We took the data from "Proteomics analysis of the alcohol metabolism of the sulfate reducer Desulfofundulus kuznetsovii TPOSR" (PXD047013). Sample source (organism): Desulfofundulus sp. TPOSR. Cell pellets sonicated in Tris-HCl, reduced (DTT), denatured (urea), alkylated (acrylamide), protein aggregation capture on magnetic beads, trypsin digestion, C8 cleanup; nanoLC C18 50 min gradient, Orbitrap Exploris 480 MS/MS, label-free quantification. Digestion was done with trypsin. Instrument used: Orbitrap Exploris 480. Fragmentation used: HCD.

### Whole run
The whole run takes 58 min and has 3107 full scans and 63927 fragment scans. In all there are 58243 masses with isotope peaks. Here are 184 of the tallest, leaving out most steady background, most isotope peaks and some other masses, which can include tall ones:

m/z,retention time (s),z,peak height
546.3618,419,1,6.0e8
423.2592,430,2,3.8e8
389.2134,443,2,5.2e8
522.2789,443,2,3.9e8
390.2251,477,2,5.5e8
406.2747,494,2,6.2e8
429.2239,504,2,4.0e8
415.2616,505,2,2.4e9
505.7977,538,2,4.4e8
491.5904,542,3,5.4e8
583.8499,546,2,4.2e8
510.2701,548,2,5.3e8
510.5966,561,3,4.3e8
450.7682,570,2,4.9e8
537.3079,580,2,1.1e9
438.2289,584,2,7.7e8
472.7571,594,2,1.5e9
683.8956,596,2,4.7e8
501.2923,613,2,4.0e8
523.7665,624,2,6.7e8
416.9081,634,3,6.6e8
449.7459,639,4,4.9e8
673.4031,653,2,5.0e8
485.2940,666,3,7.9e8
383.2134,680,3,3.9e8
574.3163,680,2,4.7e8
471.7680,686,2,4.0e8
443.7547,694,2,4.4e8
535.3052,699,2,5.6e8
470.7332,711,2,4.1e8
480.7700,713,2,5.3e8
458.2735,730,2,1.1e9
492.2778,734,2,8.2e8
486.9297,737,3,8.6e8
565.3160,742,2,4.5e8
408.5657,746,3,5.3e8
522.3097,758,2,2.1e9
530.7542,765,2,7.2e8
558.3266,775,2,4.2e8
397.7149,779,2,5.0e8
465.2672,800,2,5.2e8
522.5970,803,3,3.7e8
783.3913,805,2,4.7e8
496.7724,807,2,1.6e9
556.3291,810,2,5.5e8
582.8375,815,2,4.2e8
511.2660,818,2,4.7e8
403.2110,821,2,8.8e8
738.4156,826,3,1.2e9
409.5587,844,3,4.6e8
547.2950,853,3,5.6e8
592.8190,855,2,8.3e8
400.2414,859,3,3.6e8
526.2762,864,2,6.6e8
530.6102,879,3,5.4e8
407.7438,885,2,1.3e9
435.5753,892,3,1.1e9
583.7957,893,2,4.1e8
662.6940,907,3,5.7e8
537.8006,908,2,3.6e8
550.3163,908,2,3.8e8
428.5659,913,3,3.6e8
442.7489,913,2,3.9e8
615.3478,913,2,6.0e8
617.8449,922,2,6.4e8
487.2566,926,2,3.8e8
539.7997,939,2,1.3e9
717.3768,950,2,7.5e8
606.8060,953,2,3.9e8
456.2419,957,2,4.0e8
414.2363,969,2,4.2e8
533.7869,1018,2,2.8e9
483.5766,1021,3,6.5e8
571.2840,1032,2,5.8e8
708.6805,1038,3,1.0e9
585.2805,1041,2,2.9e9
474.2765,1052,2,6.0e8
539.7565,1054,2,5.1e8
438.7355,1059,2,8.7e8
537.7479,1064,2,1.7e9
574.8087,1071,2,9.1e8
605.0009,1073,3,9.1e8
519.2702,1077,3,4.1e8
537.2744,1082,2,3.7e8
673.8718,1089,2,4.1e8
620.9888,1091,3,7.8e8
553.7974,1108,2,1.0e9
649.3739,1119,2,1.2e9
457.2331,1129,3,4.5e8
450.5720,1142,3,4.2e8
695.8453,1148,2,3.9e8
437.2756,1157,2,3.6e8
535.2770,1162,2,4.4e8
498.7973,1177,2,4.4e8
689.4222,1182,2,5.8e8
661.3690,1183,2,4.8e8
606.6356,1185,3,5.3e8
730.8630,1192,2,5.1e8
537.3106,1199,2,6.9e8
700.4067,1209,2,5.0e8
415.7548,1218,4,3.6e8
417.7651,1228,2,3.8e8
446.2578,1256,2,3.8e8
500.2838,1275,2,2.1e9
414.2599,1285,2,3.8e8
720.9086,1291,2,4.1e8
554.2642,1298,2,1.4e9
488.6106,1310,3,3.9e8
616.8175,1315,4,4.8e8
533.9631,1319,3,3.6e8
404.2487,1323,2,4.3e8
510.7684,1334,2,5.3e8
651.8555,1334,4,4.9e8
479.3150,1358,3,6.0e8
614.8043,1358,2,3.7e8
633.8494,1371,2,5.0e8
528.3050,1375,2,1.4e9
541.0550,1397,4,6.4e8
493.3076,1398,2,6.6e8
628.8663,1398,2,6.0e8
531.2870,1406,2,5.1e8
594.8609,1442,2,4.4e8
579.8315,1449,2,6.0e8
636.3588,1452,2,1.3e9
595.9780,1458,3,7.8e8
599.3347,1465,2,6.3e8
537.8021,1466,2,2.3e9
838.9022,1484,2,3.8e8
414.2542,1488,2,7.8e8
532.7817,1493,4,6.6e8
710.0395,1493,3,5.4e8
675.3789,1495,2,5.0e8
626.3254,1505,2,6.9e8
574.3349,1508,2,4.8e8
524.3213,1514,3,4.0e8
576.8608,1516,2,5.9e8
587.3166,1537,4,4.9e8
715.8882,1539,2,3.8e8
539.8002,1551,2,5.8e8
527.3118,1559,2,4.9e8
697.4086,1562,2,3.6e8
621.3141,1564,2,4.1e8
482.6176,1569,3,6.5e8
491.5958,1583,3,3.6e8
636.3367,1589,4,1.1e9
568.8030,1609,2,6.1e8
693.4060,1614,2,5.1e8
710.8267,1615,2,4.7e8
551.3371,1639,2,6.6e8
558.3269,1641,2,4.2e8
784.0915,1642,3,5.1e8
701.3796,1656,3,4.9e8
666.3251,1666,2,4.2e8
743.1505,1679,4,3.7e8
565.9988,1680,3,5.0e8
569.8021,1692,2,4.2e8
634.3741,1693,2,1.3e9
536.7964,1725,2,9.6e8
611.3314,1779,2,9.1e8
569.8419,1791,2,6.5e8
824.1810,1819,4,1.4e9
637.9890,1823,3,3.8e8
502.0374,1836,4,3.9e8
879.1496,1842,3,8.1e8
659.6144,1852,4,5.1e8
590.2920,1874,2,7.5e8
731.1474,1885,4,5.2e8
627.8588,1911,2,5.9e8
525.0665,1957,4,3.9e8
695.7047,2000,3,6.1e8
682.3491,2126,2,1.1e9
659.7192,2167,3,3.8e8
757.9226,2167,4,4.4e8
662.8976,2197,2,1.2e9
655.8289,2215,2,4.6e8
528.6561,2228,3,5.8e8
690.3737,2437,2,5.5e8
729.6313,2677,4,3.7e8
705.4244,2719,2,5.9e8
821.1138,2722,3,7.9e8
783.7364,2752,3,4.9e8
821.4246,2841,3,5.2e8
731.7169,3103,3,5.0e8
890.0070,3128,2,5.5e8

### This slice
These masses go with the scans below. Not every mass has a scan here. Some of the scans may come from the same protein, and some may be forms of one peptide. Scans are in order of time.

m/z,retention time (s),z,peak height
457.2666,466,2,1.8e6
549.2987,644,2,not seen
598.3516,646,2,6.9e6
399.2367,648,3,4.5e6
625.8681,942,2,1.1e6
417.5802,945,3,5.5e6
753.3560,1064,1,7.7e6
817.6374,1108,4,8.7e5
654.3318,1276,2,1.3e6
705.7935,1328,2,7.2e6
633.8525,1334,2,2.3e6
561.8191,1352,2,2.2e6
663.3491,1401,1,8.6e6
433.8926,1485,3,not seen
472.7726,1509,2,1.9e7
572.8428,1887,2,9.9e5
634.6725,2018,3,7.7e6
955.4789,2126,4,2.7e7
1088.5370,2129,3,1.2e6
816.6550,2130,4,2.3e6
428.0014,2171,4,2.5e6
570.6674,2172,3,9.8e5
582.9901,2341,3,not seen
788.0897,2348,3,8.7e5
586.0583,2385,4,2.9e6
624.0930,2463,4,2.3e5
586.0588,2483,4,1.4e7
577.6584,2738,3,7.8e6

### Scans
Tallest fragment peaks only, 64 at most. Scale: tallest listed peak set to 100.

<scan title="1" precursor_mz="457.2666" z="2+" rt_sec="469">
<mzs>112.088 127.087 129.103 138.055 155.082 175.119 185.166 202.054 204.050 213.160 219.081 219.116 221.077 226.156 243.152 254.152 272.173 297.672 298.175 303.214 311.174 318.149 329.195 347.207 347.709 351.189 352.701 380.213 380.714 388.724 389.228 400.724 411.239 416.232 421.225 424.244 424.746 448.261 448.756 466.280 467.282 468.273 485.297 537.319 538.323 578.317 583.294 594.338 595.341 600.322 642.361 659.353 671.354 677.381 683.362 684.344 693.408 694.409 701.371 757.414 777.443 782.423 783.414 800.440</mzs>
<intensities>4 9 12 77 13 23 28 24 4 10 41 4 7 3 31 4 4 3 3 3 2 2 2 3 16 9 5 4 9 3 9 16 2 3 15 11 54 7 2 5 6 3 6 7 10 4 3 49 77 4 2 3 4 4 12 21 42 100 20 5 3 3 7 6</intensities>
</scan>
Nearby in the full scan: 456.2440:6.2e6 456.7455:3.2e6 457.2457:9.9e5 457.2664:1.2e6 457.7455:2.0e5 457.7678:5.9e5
Sequence: IVTDGRPR - 99%
Source protein: Adenine-specific DNA methylase, contains a Zn-ribbon domain (SAMN02745219_00716, A0A1M6CPJ4, Desulfofundulus thermosubterraneus)
Peak assignments: 112.088 imm R-17 | 175.119 y_1 | 185.166 a_2 | 213.160 b_2 | 243.152 y_4^2 | 272.173 y_2 | 351.189 y_6^2 | 400.724 y_7^2 | 448.261 p-18^2 | 448.756 p-17^2 | 467.282 y_4-18 | 468.273 y_4-17 | 485.297 y_4 | 583.294 y_5-17 | 600.322 y_5 | 642.361 b_6 | 683.362 y_6-18 | 684.344 y_6-17 | 701.371 y_6 | 782.423 y_7-18 | 783.414 y_7-17 | 800.440 y_7

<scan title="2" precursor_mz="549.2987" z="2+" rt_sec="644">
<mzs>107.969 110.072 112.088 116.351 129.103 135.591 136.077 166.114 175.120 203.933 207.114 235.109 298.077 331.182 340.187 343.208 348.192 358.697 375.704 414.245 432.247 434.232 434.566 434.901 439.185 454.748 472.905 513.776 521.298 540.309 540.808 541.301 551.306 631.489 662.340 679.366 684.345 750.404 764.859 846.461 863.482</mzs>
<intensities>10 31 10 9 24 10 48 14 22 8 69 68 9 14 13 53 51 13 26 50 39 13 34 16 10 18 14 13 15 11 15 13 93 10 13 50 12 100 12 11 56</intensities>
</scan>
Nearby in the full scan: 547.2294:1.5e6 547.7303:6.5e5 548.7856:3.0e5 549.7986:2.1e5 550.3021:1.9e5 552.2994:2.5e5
Sequence: AYLAQHAPAR - 99%
Source protein: Adenine-specific DNA methylase, contains a Zn-ribbon domain (SAMN02745219_00716, A0A1M6CPJ4, Desulfofundulus thermosubterraneus)
Peak assignments: 110.072 imm H | 112.088 imm R-17 | 136.077 imm Y | 175.120 y_1 | 207.114 a_2 | 235.109 b_2 | 340.187 y_6^2 | 343.208 y_3 | 348.192 b_3 | 375.704 y_7^2 | 414.245 y_4 | 432.247 y_8^2 | 513.776 y_9^2 | 551.306 y_5 | 662.340 y_6-17 | 679.366 y_6 | 684.345 b_6 | 750.404 y_7 | 846.461 y_8-17 | 863.482 y_8

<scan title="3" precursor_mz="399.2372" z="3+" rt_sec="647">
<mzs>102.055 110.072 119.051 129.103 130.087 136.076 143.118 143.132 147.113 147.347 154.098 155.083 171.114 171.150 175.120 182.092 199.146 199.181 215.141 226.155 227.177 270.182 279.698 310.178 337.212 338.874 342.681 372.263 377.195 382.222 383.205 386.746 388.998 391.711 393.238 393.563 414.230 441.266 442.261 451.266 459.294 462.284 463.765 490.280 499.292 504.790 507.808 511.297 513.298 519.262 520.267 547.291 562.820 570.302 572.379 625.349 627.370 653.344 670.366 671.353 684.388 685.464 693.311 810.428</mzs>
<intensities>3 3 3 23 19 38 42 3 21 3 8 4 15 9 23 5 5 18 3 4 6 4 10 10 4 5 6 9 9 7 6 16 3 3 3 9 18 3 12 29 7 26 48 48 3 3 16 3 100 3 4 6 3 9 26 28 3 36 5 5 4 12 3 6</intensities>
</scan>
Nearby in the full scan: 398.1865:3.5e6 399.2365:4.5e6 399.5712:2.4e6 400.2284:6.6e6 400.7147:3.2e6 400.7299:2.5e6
Sequence: AVVVTRPNSPR - 99%
Source protein: tetrahydrofolate synthase (SAMN02745219_01502, A0A1M6FKJ0, Desulfofundulus thermosubterraneus)
Peak assignments: 143.118 a_2 | 171.114 b_2 | 175.120 y_1 | 270.182 b_3 | 393.238 p-18^3 | 393.563 p-17^3 | 414.230 y_7^2 | 463.765 y_8^2 | 504.790 y_9-17^2 | 511.297 b_10^2 | 513.298 y_9^2 | 570.302 y_5 | 810.428 y_7-17

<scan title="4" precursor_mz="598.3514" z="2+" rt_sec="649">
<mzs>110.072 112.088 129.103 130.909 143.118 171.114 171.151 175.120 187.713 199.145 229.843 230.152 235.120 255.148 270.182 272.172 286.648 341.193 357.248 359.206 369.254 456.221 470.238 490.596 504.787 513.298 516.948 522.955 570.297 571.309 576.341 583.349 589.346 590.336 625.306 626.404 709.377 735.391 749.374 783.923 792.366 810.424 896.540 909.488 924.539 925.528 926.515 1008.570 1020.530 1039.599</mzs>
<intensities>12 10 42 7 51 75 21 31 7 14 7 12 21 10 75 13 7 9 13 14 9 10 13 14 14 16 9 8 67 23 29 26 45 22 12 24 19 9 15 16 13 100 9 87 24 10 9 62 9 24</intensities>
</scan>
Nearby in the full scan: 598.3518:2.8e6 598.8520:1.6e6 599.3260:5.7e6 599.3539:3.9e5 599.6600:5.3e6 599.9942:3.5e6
Same neutral mass as scan 3, in a different charge state and at about the same time. The peaks in common include scan 3's b_2, b_3, y_1, y_5 and y_9^2.
Sequence: AVVVTRPNSPR - 99%
Source protein: tetrahydrofolate synthase (SAMN02745219_01502, A0A1M6FKJ0, Desulfofundulus thermosubterraneus)
Peak assignments: 112.088 imm R-17 | 143.118 a_2 | 171.114 b_2 | 171.151 internal VV-28 | 175.120 y_1 | 199.145 internal VV | 255.148 y_2-17 | 270.182 b_3 | 272.172 y_2 | 341.193 y_3-18 | 359.206 y_3 | 369.254 b_4 | 456.221 y_4-17 | 504.787 y_9-17^2 | 513.298 y_9^2 | 570.297 y_5 | 589.346 p-18^2 | 626.404 b_6 | 709.377 y_6-17 | 810.424 y_7-17 | 896.540 a_9 | 909.488 y_8-17 | 924.539 b_9 | 926.515 y_8 | 1008.570 y_9-17

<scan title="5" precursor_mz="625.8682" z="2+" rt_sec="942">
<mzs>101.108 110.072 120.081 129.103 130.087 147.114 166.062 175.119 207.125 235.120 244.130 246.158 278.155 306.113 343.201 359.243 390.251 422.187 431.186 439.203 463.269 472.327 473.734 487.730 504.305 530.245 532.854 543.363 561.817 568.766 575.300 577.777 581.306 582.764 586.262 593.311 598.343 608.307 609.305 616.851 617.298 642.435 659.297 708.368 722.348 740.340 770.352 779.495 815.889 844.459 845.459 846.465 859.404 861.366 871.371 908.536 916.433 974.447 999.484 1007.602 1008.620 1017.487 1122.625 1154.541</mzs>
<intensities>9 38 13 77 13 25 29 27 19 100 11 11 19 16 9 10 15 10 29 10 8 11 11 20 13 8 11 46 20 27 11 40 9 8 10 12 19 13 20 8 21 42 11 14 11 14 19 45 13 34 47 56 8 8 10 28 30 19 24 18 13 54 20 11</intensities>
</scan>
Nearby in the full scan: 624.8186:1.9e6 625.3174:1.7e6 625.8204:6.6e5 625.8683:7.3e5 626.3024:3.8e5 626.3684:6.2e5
Sequence: KDVEHVALLAR - 99%
Source protein: Aspartyl/glutamyl-tRNA(Asn/Gln) amidotransferase subunit C (gatC, A0A1M6IU07, Desulfofundulus thermosubterraneus)
Peak assignments: 101.108 a_1 | 110.072 imm H | 175.119 y_1 | 244.130 b_2 | 246.158 y_2 | 343.201 b_3 | 359.243 y_3 | 390.251 y_7^2 | 472.327 y_4 | 504.305 y_9^2 | 543.363 y_5 | 561.817 y_10^2 | 581.306 a_5 | 609.305 b_5 | 616.851 p-18^2 | 642.435 y_6 | 708.368 b_6 | 779.495 y_7 | 908.536 y_8 | 1007.602 y_9 | 1122.625 y_10

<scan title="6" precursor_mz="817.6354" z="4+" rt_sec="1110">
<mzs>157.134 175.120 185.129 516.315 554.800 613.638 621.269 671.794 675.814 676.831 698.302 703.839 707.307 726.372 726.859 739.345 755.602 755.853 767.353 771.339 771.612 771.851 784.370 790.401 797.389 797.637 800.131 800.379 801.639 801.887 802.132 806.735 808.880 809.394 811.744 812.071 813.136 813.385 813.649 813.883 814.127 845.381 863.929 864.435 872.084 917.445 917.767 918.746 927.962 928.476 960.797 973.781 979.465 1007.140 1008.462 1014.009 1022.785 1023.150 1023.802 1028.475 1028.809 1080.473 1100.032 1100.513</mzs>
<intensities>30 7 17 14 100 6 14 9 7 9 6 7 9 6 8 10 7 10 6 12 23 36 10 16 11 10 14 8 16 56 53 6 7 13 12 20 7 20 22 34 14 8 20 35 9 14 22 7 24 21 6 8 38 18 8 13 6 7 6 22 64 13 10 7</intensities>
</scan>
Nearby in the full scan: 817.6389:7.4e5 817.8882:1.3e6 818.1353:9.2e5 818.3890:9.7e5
Sequence: ALMGEHQE(me)EGD(me)TSQFQVEDHRSPDEVLR - 15%; alternatively ALMGEHQEE(me)GD(me)TSQFQVEDHRSPDEVLR - 15%; alternatively ALMGEHQE(me)E(me)GDTSQFQVEDHRSPDEVLR - 5%
Same sequence; the site is what is uncertain.
Source protein: Iron-only hydrogenase maturation protein HydG (SAMN02745219_01259, A0A1M6ENG3, Desulfofundulus thermosubterraneus), if the peptide is right
Peak assignments (top candidate): 157.134 a_2 | 175.120 y_1 | 185.129 b_2 | 516.315 y_4 | 554.800 y_9^2 | 676.831 y_11^2 | 698.302 b_13-18^2 | 707.307 b_13^2 | 726.372 y_12^2 | 767.353 b_7 | 771.339 b_14^2 | 790.401 y_13^2 | 813.136 p-18^4 | 813.385 p-17^4 | 863.929 y_14^2 | 864.435 y_14^2+i | 927.962 y_15^2 | 1028.475 y_26^3 | 1028.809 y_26^3+i | 1080.473 b_19^2

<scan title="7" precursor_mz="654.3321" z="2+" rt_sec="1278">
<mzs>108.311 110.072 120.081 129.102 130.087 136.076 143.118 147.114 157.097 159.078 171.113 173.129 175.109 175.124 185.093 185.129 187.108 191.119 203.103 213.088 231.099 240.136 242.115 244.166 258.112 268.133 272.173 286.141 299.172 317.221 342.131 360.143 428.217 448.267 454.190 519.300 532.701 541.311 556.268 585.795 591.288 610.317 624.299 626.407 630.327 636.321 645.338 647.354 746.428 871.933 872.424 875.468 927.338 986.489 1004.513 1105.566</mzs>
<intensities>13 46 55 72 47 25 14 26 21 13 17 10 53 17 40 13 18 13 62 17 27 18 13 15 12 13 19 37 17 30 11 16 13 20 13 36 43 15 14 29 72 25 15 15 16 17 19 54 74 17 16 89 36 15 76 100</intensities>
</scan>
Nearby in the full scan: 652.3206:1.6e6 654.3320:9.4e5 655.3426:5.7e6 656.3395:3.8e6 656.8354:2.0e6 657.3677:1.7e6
Sequence: TTTEEVQAMGLK - 99%
Source protein: Vancomycin resistance protein YoaR, contains peptidoglycan-binding and VanW domains (SAMN02745219_02277, A0A1M6ICK5, Desulfofundulus thermosubterraneus)
Peak assignments: 129.102 y_1-18 | 130.087 y_1-17 | 143.118 internal GL-28 | 147.114 y_1 | 171.113 internal GL | 175.109 a_2 | 185.093 b_2-18 | 203.103 b_2 | 213.088 internal TE-18 | 231.099 internal TE | 286.141 b_3-18 | 299.172 internal VQA | 317.221 y_3 | 342.131 internal TEE-18 | 360.143 internal TEE | 428.217 internal EVQA | 448.267 y_4 | 519.300 y_5 | 630.327 y_6-17 | 645.338 p-18^2 | 647.354 y_6 | 746.428 y_7 | 875.468 y_8 | 1004.513 y_9 | 1105.566 y_10

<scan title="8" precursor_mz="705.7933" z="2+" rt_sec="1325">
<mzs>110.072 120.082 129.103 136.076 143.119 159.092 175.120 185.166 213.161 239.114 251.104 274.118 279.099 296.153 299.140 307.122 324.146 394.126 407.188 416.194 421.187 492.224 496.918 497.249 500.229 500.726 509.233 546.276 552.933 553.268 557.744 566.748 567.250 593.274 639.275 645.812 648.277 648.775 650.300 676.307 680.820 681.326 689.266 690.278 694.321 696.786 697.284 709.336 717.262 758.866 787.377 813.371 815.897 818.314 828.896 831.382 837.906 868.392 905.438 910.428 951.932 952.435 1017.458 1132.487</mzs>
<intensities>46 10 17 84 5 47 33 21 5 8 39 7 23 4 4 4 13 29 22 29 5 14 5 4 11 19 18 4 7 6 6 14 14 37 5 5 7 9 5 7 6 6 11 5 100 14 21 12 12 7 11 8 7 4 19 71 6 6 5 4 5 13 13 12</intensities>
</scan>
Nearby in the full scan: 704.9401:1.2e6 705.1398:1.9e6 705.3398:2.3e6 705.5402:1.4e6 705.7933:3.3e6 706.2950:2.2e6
Sequence: DYDWHTTAMDR - 99%
Source protein: Iron-only hydrogenase maturation protein HydG (SAMN02745219_01259, A0A1M6ENG3, Desulfofundulus thermosubterraneus)
Peak assignments: 110.072 imm H | 136.076 imm Y | 159.092 imm W | 175.120 y_1 | 239.114 internal HT | 251.104 a_2 | 279.099 b_2 | 296.153 internal WH-28 | 324.146 internal WH | 394.126 b_3 | 407.188 y_7-18^2 | 416.194 y_7^2 | 421.187 y_3 | 492.224 y_4 | 500.229 y_8-18^2 | 500.726 y_8-17^2 | 509.233 y_8^2 | 557.744 y_9-18^2 | 566.748 y_9^2 | 567.250 y_9^2+i | 593.274 y_5 | 639.275 y_10-18^2 | 648.277 y_10^2 | 648.775 y_10^2+i | 676.307 y_6-18 | 689.266 a_5 | 694.321 y_6 | 696.786 p-18^2 | 697.284 p-17^2 | 717.262 b_5 | 813.371 y_7-18 | 818.314 b_6 | 831.382 y_7 | 1017.458 y_8 | 1132.487 y_9

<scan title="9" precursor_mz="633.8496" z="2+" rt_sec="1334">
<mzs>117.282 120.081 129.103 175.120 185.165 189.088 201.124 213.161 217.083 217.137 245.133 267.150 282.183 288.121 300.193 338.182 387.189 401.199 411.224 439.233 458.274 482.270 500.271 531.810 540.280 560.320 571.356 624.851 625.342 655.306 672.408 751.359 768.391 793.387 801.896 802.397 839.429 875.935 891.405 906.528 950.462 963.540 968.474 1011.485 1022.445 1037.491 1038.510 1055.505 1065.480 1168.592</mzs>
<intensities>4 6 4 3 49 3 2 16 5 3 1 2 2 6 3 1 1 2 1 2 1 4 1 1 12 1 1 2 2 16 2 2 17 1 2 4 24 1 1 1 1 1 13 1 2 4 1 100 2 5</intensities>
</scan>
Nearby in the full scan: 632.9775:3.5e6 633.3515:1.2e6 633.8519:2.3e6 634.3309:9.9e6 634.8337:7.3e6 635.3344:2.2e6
Sequence: FGVGPHTISVPR - 90%
Source protein: Iron-only hydrogenase maturation protein HydG (SAMN02745219_01259, A0A1M6ENG3, Desulfofundulus thermosubterraneus)
Peak assignments: 120.081 imm F | 175.120 y_1 | 458.274 y_4 | 482.270 y_9^2 | 531.810 y_10^2 | 560.320 y_11^2 | 571.356 y_5 | 624.851 p-18^2 | 625.342 p-17^2 | 672.408 y_6 | 906.528 y_8 | 963.540 y_9
Likely also present: VISEALDTTYR/2 at m/z 634.33, with 213.161 b_2 | 300.193 b_3 | 338.182 y_2 | 439.233 y_3 | 500.271 b_5 | 540.280 y_4 | 655.306 y_5 | 768.391 y_6 | 839.429 y_7 | 968.474 y_8 | 1055.505 y_9 | 1168.592 y_10

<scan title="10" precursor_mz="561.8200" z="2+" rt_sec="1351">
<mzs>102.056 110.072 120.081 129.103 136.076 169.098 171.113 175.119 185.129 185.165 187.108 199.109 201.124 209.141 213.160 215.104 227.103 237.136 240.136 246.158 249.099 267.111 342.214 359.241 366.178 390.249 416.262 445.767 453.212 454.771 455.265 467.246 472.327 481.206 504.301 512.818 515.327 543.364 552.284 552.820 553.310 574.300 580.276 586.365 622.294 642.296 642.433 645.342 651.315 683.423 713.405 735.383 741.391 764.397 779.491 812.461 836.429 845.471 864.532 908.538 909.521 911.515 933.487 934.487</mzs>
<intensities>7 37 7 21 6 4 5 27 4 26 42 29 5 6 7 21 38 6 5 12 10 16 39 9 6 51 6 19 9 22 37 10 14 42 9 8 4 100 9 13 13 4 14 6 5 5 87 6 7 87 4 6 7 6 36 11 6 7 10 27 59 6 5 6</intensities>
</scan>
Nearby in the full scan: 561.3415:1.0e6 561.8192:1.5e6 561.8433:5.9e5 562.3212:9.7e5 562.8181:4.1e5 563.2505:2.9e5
Compared with scan 5, the neutral mass is about 128.10 Da lighter. The peaks in common include that scan's y_3, y_4, y_5, y_6, y_7, y_7^2, y_8 and y_9^2. Moved by the same mass: scan 5's b_3 to 215.104 (b_2 here), b_5 to 481.206 (b_4 here), b_6 to 580.276 (b_5 here).
Sequence: DVEHVALLAR - 99%
Source protein: Aspartyl/glutamyl-tRNA(Asn/Gln) amidotransferase subunit C (gatC, A0A1M6IU07, Desulfofundulus thermosubterraneus)
Peak assignments: 102.056 imm E | 110.072 imm H | 171.113 internal VA | 175.119 y_1 | 185.129 internal AL | 187.108 a_2 | 209.141 internal HV-28 | 215.104 b_2 | 237.136 internal HV | 246.158 y_2 | 249.099 internal EH-18 | 267.111 internal EH | 342.214 y_3-17 | 359.241 y_3 | 366.178 internal VEH | 390.249 y_7^2 | 445.767 y_8-18^2 | 453.212 a_4 | 454.771 y_8^2 | 472.327 y_4 | 481.206 b_4 | 504.301 y_9^2 | 543.364 y_5 | 552.284 a_5 | 552.820 p-18^2 | 553.310 p-17^2 | 580.276 b_5 | 642.433 y_6 | 651.315 b_6 | 764.397 b_7 | 779.491 y_7 | 908.538 y_8
Likely also present: VLPEPAVIQR/2 at m/z 561.34, with 213.160 b_2 | 416.262 y_3 | 586.365 y_5 | 683.423 y_6 | 812.461 y_7 | 909.521 y_8

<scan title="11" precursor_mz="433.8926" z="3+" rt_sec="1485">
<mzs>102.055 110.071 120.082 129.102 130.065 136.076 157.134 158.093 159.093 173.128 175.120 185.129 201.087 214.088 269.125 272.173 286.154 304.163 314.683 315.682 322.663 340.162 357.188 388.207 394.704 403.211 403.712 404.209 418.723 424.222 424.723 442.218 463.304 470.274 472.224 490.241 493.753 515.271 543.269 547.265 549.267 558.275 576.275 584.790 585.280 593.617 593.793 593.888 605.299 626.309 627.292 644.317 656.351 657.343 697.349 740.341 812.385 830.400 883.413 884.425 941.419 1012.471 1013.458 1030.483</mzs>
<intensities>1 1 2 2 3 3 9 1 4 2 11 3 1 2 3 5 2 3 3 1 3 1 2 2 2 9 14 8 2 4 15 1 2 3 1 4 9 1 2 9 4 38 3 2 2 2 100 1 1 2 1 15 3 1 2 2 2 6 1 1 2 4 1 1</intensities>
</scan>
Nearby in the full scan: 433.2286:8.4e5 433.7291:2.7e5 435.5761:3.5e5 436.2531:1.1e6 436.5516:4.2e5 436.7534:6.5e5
Sequence: LAERWPGWER - 99%
Source protein: Adenine-specific DNA methylase, contains a Zn-ribbon domain (SAMN02745219_00716, A0A1M6CPJ4, Desulfofundulus thermosubterraneus)
Peak assignments: 102.055 imm E | 157.134 a_2 | 158.093 y_1-17 | 159.093 imm W | 175.120 y_1 | 185.129 b_2 | 201.087 internal AE | 286.154 y_2-18 | 304.163 y_2 | 322.663 y_5^2 | 357.188 internal AER | 470.274 b_4 | 490.241 y_3 | 493.753 y_7^2 | 543.269 internal AERW | 547.265 y_4 | 549.267 y_8-18^2 | 558.275 y_8^2 | 584.790 y_9-18^2 | 585.280 y_9-17^2 | 593.793 y_9^2 | 626.309 y_5-18 | 627.292 y_5-17 | 644.317 y_5 | 656.351 b_5 | 812.385 y_6-18 | 830.400 y_6

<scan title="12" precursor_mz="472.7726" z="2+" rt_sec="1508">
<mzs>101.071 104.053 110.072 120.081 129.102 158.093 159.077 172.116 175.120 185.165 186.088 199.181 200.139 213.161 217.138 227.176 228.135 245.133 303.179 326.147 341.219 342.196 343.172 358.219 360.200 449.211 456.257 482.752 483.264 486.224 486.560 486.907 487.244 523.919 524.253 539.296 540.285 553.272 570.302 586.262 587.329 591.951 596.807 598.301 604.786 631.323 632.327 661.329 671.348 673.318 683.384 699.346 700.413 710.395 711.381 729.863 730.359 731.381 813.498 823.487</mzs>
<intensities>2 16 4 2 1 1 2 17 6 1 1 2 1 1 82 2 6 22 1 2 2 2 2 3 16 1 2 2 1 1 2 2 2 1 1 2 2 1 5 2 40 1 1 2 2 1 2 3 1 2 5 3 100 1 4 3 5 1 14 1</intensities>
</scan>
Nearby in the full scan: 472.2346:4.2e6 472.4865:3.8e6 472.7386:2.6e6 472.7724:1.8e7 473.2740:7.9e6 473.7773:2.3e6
Sequence: MILNIGQR - 99%
Source protein: Probable chemoreceptor glutamine deamidase CheD (cheD, A0A1M6FV54, Desulfofundulus thermosubterraneus)
Peak assignments: 101.071 imm Q | 104.053 imm M | 158.093 y_1-17 | 175.120 y_1 | 186.088 internal GQ | 199.181 internal IL-28 | 200.139 internal LN-28 | 217.138 a_2 | 227.176 internal IL | 228.135 internal LN | 245.133 b_2 | 303.179 y_2 | 341.219 internal ILN | 342.196 y_6-17^2 | 343.172 y_3-17 | 358.219 b_3 | 360.200 y_3 | 456.257 y_4-17 | 570.302 y_5-17 | 587.329 y_5 | 683.384 y_6-17 | 700.413 y_6 | 813.498 y_7

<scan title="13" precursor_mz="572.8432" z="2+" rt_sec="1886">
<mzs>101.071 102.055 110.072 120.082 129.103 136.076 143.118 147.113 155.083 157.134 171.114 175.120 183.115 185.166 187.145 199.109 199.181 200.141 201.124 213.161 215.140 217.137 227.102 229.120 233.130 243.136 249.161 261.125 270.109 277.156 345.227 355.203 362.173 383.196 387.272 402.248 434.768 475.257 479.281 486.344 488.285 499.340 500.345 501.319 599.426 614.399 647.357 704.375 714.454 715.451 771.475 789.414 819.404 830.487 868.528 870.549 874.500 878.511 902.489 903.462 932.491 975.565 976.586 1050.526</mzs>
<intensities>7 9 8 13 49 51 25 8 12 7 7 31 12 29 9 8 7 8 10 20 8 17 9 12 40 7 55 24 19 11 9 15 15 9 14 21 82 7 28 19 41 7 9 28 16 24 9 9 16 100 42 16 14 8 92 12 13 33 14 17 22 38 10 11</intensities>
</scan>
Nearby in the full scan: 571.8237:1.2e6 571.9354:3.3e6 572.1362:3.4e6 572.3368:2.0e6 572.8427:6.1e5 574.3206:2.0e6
Sequence: not identified

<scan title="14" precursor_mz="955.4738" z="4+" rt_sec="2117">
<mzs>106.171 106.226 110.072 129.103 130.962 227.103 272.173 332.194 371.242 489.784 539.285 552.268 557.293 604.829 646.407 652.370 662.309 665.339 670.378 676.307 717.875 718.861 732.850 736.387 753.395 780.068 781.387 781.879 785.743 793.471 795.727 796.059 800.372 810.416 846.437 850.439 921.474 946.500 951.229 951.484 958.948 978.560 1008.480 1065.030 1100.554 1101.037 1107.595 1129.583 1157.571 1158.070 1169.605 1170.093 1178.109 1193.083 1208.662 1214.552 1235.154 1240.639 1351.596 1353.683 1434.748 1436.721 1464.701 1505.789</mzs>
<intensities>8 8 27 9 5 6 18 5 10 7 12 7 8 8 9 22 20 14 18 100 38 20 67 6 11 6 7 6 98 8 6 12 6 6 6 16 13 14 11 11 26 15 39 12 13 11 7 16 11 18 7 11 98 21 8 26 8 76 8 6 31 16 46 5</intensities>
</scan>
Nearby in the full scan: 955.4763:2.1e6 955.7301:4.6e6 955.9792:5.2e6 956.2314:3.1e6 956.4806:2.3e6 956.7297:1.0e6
Sequence: NVWREDEVGEHLPPEEVLANAPETEGQFFKVPR - 90%
Source protein: Aspartyl/glutamyl-tRNA(Asn/Gln) amidotransferase subunit C (gatC, A0A1M6IU07, Desulfofundulus thermosubterraneus)
Peak assignments: 110.072 imm H | 227.103 internal PE | 272.173 y_2 | 371.242 y_3 | 489.784 y_8^2 | 552.268 internal PPEEV | 604.829 y_10^2 | 646.407 y_5 | 676.307 b_11^2 | 717.875 y_12^2 | 732.850 b_12^2 | 753.395 y_13^2 | 781.387 b_13^2 | 785.743 y_21^3 | 793.471 y_6 | 795.727 b_21^3 | 796.059 b_21^3+i | 800.372 b_6 | 810.416 y_14^2 | 951.229 p-17^4 | 951.484 p-17^4+i | 958.948 b_16^2 | 978.560 y_8 | 1008.480 b_17^2 | 1065.030 b_18^2 | 1100.554 b_19^2 | 1107.595 y_9 | 1129.583 y_20^2 | 1157.571 b_20^2 | 1158.070 b_20^2+i | 1169.605 y_21-17^2 | 1178.109 y_21^2 | 1193.083 b_21^2 | 1208.662 y_10 | 1214.552 b_10 | 1351.596 b_11 | 1434.748 y_12 | 1464.701 b_12 | 1505.789 y_13

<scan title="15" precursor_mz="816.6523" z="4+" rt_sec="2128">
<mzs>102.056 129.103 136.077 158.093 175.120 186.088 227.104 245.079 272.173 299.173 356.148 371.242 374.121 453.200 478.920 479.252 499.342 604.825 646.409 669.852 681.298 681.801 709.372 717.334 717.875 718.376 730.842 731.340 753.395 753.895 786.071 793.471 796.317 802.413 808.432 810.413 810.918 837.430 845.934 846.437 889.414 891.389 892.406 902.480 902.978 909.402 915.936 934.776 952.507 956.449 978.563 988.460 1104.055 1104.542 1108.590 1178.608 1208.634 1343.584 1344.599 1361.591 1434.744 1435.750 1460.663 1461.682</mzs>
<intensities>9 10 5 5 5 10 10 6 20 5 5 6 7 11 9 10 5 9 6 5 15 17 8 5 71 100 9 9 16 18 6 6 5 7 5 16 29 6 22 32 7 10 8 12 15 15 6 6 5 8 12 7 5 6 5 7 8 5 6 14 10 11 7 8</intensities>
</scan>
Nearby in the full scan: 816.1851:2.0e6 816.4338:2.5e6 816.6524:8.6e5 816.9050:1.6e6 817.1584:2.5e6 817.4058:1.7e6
Relative to scan 14, this peptide measures about 555.29 Da lighter. Shared peaks include scan 14's y_5, y_6, y_8, y_10^2, y_12, y_12^2, y_13^2 and y_14^2. Moved by the same mass, divided by the ion's charge: that scan's b_6 to 245.079 (b_2 here), b_11 to 796.317 (b_7 here), b_12 to 909.402 (b_8 here), b_16^2 to 681.298 (b_12^2 here), b_17^2 to 730.842 (b_13^2 here).
Sequence: EDEVGEHLPPEEVLANAPETEGQFFKVPR - 99%
Source protein: Aspartyl/glutamyl-tRNA(Asn/Gln) amidotransferase subunit C (gatC, A0A1M6IU07, Desulfofundulus thermosubterraneus)
Peak assignments: 102.056 a_1 | 158.093 y_1-17 | 175.120 y_1 | 186.088 internal AN | 227.104 internal PE | 245.079 b_2 | 272.173 y_2 | 299.173 internal LAN | 356.148 internal PEE | 371.242 y_3 | 374.121 b_3 | 453.200 internal PPEE | 478.920 y_12^3 | 479.252 y_12^3+i | 499.342 y_4 | 604.825 y_10^2 | 646.409 y_5 | 681.298 b_12^2 | 681.801 b_12^2+i | 709.372 y_12-17^2 | 717.875 y_12^2 | 718.376 y_12^2+i | 730.842 b_13^2 | 731.340 b_13^2+i | 753.395 y_13^2 | 753.895 y_13^2+i | 793.471 y_6 | 796.317 b_7 | 810.413 y_14^2 | 810.918 y_14^2+i | 837.430 y_15-17^2 | 845.934 y_15^2 | 846.437 y_15^2+i | 891.389 b_8-18 | 902.480 y_16^2 | 902.978 y_16^2+i | 909.402 b_8 | 978.563 y_8 | 1208.634 y_10 | 1343.584 b_12-18 | 1344.599 b_12-18+i | 1361.591 b_12 | 1434.744 y_12 | 1435.750 y_12+i | 1460.663 b_13

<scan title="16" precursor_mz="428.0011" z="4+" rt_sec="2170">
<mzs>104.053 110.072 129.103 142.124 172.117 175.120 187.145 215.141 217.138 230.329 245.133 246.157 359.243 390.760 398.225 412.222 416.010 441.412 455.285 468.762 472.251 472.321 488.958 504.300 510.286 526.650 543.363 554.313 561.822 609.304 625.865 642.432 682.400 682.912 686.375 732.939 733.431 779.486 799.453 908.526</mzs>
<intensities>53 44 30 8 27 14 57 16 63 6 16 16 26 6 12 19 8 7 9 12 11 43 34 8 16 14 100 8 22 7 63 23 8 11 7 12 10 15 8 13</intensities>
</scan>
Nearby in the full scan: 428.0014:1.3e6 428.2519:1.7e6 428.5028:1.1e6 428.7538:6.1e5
Compared with scan 5, this peptide measures about 458.25 Da heavier. The peaks in common include scan 5's y_3, y_4, y_5, y_6, y_7, y_8, y_9^2 and y_10^2.
Sequence: MITIKDVEHVALLAR - 99%
Source protein: Aspartyl/glutamyl-tRNA(Asn/Gln) amidotransferase subunit C (gatC, A0A1M6IU07, Desulfofundulus thermosubterraneus)
Peak assignments: 104.053 imm M | 110.072 imm H | 175.120 y_1 | 187.145 internal IT-28 | 215.141 internal IT | 217.138 a_2 | 245.133 b_2 | 246.157 y_2 | 359.243 y_3 | 472.321 y_4 | 488.958 y_13^3 | 504.300 y_9^2 | 526.650 y_14^3 | 543.363 y_5 | 561.822 y_10^2 | 625.865 y_11^2 | 642.432 y_6 | 682.400 y_12^2 | 732.939 y_13^2 | 779.486 y_7 | 908.526 y_8

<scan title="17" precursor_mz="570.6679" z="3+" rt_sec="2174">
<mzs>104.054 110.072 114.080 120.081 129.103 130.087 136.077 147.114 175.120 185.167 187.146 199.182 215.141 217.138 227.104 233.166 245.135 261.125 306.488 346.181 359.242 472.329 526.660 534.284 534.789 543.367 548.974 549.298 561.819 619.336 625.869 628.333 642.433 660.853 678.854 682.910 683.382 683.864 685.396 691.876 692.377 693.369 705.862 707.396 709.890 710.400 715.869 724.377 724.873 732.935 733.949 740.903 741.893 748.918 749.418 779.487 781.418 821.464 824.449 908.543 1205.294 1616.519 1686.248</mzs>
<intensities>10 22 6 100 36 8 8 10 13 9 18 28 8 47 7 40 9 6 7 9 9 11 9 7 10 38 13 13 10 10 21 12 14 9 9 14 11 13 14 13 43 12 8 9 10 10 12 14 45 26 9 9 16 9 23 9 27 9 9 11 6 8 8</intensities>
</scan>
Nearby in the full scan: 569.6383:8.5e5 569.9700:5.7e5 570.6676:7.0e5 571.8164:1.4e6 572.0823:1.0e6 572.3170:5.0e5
Sequence: MITIKDVEHVALLAR with an M+1 precursor - 99%
Source protein: Aspartyl/glutamyl-tRNA(Asn/Gln) amidotransferase subunit C (gatC, A0A1M6IU07, Desulfofundulus thermosubterraneus)
Peak assignments: 104.054 imm M | 110.072 imm H | 175.120 y_1 | 217.138 a_2 | 245.135 b_2 | 346.181 b_3 | 359.242 y_3 | 472.329 y_4 | 534.284 b_9^2 | 534.789 b_9^2+i | 543.367 y_5 | 561.819 y_10^2 | 619.336 b_11^2 | 625.869 y_11^2 | 642.433 y_6 | 732.935 y_13^2 | 779.487 y_7 | 908.543 y_8

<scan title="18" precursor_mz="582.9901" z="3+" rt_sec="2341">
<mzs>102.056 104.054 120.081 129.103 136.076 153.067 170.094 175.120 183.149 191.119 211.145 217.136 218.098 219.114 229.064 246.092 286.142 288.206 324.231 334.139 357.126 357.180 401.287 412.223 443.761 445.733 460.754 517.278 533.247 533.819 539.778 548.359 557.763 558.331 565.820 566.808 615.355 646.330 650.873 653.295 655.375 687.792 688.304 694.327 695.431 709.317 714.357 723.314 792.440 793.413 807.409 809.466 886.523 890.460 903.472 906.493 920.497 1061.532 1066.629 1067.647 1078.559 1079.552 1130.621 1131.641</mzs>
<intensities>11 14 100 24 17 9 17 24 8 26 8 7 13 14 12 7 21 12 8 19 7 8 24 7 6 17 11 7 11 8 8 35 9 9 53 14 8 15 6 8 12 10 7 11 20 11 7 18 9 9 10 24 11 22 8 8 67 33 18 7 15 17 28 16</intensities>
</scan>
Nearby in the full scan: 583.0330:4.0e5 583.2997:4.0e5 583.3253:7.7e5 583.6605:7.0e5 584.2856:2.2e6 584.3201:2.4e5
Sequence: FADLGIPLLIDEM(ox)RK - 99%
Source protein: Probable chemoreceptor glutamine deamidase CheD (cheD, A0A1M6FV54, Desulfofundulus thermosubterraneus)
Peak assignments: 102.056 imm E | 104.054 imm M | 120.081 imm F | 129.103 y_1-18 | 191.119 a_2 | 219.114 b_2 | 286.142 internal DLG | 324.231 internal IPL | 334.139 b_3 | 357.180 internal ADLG | 460.754 y_7^2 | 533.819 y_9-64^2 | 565.820 y_9^2 | 650.873 y_11^2 | 694.327 y_5 | 807.409 y_6 | 809.466 b_8-18 | 903.472 y_7-17 | 920.497 y_7 | 1066.629 y_9-64 | 1130.621 y_9

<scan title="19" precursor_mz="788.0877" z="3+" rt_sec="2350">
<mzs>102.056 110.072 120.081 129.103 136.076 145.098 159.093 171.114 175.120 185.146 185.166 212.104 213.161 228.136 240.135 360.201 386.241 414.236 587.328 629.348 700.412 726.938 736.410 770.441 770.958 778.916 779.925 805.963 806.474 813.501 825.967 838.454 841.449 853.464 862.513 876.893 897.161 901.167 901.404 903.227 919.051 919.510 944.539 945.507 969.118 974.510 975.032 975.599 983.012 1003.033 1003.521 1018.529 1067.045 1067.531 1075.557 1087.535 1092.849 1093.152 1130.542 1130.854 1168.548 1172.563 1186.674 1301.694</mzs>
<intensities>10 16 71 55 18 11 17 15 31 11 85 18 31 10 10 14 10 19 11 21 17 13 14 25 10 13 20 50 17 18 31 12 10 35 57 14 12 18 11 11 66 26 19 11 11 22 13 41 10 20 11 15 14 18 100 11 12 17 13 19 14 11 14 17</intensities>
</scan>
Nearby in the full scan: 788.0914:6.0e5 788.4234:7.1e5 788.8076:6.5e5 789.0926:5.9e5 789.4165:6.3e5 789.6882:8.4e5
Against scan 12, this peptide measures about 1417.71 Da heavier. Shared peaks include that scan's y_1, y_3, y_5, y_6 and y_7.
Sequence: LVGGAQMFSGLDNKMILNIGQR - 99%
Source protein: Probable chemoreceptor glutamine deamidase CheD (cheD, A0A1M6FV54, Desulfofundulus thermosubterraneus)
Peak assignments: 120.081 imm F | 175.120 y_1 | 185.166 a_2 | 213.161 b_2 | 360.201 y_3 | 587.328 y_5 | 700.412 y_6 | 736.410 y_13^2 | 779.925 y_14^2 | 813.501 y_7 | 853.464 y_15^2 | 944.539 y_8 | 983.012 y_17^2 | 1018.529 y_18^2 | 1067.045 y_20-17^2 | 1075.557 y_20^2 | 1186.674 y_10 | 1301.694 y_11

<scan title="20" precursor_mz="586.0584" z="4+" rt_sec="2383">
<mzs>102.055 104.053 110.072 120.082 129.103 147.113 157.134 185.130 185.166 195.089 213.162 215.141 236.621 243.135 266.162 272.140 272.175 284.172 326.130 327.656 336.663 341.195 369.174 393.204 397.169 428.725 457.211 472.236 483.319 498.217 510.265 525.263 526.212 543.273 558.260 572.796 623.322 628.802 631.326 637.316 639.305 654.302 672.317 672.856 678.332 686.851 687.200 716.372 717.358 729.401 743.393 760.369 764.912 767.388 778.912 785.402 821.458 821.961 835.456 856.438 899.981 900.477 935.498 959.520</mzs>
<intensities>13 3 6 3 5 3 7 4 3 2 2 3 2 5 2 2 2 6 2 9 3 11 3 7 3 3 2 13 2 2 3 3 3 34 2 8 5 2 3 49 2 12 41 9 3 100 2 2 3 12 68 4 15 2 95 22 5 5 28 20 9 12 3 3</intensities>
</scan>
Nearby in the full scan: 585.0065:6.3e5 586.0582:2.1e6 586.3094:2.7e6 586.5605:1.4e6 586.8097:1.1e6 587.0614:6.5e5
Sequence: none found

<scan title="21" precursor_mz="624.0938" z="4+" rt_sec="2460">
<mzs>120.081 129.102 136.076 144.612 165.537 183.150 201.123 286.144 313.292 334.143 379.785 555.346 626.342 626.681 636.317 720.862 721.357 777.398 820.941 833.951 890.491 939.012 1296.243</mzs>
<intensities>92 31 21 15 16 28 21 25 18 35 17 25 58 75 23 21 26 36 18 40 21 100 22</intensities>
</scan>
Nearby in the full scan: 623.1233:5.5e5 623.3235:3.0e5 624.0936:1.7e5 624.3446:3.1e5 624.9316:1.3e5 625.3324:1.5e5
Compared with scan 18, this peptide measures about 746.40 Da heavier. The peaks in common include that scan's b_3. Moved by the same mass, divided by the ion's charge: that scan's y_7^2 to 833.951 (y_14^2 here), y_9^2 to 939.012 (y_16^2 here).
Sequence: FADLGIPLLIDEMRKNGAHLNR - 90%
Source protein: Probable chemoreceptor glutamine deamidase CheD (cheD, A0A1M6FV54, Desulfofundulus thermosubterraneus)
Peak assignments: 120.081 imm F | 334.143 b_3 | 626.342 y_16^3 | 626.681 y_16^3+i | 720.862 y_12^2 | 777.398 y_13^2 | 833.951 y_14^2 | 890.491 y_15^2 | 939.012 y_16^2

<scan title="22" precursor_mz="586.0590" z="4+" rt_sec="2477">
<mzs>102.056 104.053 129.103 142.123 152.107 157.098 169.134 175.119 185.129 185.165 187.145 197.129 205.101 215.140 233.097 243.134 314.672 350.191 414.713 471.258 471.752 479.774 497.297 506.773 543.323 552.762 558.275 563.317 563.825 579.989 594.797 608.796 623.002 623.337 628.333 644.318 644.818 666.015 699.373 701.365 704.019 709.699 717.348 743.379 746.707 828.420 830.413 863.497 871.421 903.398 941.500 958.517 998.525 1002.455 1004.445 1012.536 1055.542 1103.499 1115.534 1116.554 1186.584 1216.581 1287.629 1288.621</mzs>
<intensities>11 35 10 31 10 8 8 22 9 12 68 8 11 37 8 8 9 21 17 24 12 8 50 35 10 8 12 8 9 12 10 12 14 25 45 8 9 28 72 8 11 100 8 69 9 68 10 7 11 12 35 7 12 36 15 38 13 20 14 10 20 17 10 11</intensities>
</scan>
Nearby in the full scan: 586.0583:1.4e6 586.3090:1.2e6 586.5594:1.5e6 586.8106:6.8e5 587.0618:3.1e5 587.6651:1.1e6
Sequence: unidentified

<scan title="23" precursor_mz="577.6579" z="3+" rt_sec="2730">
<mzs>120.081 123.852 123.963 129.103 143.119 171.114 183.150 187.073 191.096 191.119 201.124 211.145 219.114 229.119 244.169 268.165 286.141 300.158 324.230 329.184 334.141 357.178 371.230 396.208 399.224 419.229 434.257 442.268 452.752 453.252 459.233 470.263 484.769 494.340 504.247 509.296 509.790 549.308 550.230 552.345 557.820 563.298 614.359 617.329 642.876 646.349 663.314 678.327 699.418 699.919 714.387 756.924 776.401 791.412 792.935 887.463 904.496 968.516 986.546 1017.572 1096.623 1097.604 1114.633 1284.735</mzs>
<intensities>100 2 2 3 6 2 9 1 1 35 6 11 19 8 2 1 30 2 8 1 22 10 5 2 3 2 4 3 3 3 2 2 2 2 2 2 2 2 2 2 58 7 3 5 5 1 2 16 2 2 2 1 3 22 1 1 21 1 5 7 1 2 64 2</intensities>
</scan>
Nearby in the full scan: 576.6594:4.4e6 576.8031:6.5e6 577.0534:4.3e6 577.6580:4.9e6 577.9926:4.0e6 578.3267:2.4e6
Relative to scan 18, this peptide measures about 16.00 Da lighter. Shared peaks include scan 18's b_2 and b_3. Shifted by that mass, divided by the ion's charge: that scan's y_5 to 678.327, y_6 to 791.412, y_7 to 904.496, y_7^2 to 452.752, y_9 to 1114.633.
Sequence: FADLGIPLLIDEMRK - 99%
Source protein: Probable chemoreceptor glutamine deamidase CheD (cheD, A0A1M6FV54, Desulfofundulus thermosubterraneus)
Peak assignments: 120.081 imm F | 129.103 y_1-18 | 143.119 internal LG-28 | 171.114 internal LG | 183.150 internal IP-28 | 187.073 internal AD | 191.119 a_2 | 201.124 internal DL-28 | 211.145 internal IP | 219.114 b_2 | 229.119 internal DL | 268.165 internal GIP | 286.141 internal DLG | 300.158 internal ADL | 324.230 internal IPL | 334.141 b_3 | 357.178 internal ADLG | 396.208 y_6^2 | 399.224 internal DLGI | 434.257 y_3 | 452.752 y_7^2 | 453.252 y_7^2+i | 504.247 b_5 | 509.296 y_8^2 | 549.308 y_9-17^2 | 552.345 internal PLLID | 557.820 y_9^2 | 563.298 y_4 | 614.359 y_10^2 | 617.329 b_6 | 642.876 y_11^2 | 678.327 y_5 | 699.418 y_12^2 | 699.919 y_12^2+i | 714.387 b_7 | 756.924 y_13^2 | 791.412 y_6 | 792.935 b_14^2 | 887.463 y_7-17 | 904.496 y_7 | 1017.572 y_8 | 1096.623 y_9-18 | 1097.604 y_9-17 | 1114.633 y_9 | 1284.735 y_11

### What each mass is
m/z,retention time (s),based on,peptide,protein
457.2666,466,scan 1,IVTDGRPR,"Adenine-specific DNA methylase, contains a Zn-ribbon domain (A0A1M6CPJ4)"
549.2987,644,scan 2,AYLAQHAPAR,"Adenine-specific DNA methylase, contains a Zn-ribbon domain (A0A1M6CPJ4)"
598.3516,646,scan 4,AVVVTRPNSPR,tetrahydrofolate synthase (A0A1M6FKJ0)
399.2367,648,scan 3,AVVVTRPNSPR,tetrahydrofolate synthase (A0A1M6FKJ0)
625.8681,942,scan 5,KDVEHVALLAR,gatC
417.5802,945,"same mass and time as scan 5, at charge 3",KDVEHVALLAR,gatC
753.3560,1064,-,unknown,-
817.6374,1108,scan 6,ALMGEHQE(me)EGD(me)TSQFQVEDHRSPDEVLR (only a guess),"Iron-only hydrogenase maturation protein HydG (A0A1M6ENG3), if the peptide is right"
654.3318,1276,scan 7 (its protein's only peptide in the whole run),TTTEEVQAMGLK,"Vancomycin resistance protein YoaR, contains peptidoglycan-binding and VanW domains (A0A1M6ICK5) (rests on one peptide)"
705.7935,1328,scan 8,DYDWHTTAMDR,Iron-only hydrogenase maturation protein HydG (A0A1M6ENG3)
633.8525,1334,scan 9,FGVGPHTISVPR,Iron-only hydrogenase maturation protein HydG (A0A1M6ENG3)
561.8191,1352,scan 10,DVEHVALLAR,gatC
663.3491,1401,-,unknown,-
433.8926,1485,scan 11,LAERWPGWER,"Adenine-specific DNA methylase, contains a Zn-ribbon domain (A0A1M6CPJ4)"
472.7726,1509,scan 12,MILNIGQR,cheD
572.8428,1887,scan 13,unknown,-
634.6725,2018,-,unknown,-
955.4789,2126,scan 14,NVWREDEVGEHLPPEEVLANAPETEGQFFKVPR,gatC
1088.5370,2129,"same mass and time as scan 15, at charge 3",EDEVGEHLPPEEVLANAPETEGQFFKVPR,gatC
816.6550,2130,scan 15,EDEVGEHLPPEEVLANAPETEGQFFKVPR,gatC
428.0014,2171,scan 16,MITIKDVEHVALLAR,gatC
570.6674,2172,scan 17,MITIKDVEHVALLAR with an M+1 precursor,gatC
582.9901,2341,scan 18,FADLGIPLLIDEM(ox)RK,cheD
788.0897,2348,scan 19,LVGGAQMFSGLDNKMILNIGQR,cheD
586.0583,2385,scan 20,unknown,-
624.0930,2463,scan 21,FADLGIPLLIDEMRKNGAHLNR,cheD
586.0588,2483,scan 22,unknown,-
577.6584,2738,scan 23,FADLGIPLLIDEMRK,cheD

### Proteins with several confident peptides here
- Scans 1, 2 and 11: 3 peptides of Adenine-specific DNA methylase, contains a Zn-ribbon domain (SAMN02745219_00716, A0A1M6CPJ4, Desulfofundulus thermosubterraneus). These scans cover residues 367-374, 493-502 and 1036-1045 of its 1077 residues.
- Scans 5, 10, 14, 15, 16 and 17: 5 peptides of Aspartyl/glutamyl-tRNA(Asn/Gln) amidotransferase subunit C (gatC, A0A1M6IU07, Desulfofundulus thermosubterraneus). These scans cover residues 1-15 and 59-91 of its 93 residues.
- Scans 8 and 9: 2 peptides of Iron-only hydrogenase maturation protein HydG (SAMN02745219_01259, A0A1M6ENG3, Desulfofundulus thermosubterraneus). These scans cover residues 213-223 and 261-272 of its 470 residues. Scan 6 may belong here too.
- Scans 12, 18, 19, 21 and 23: 4 peptides of Probable chemoreceptor glutamine deamidase CheD (cheD, A0A1M6FV54, Desulfofundulus thermosubterraneus). These scans cover residues 72-93 and 98-119 of its 169 residues.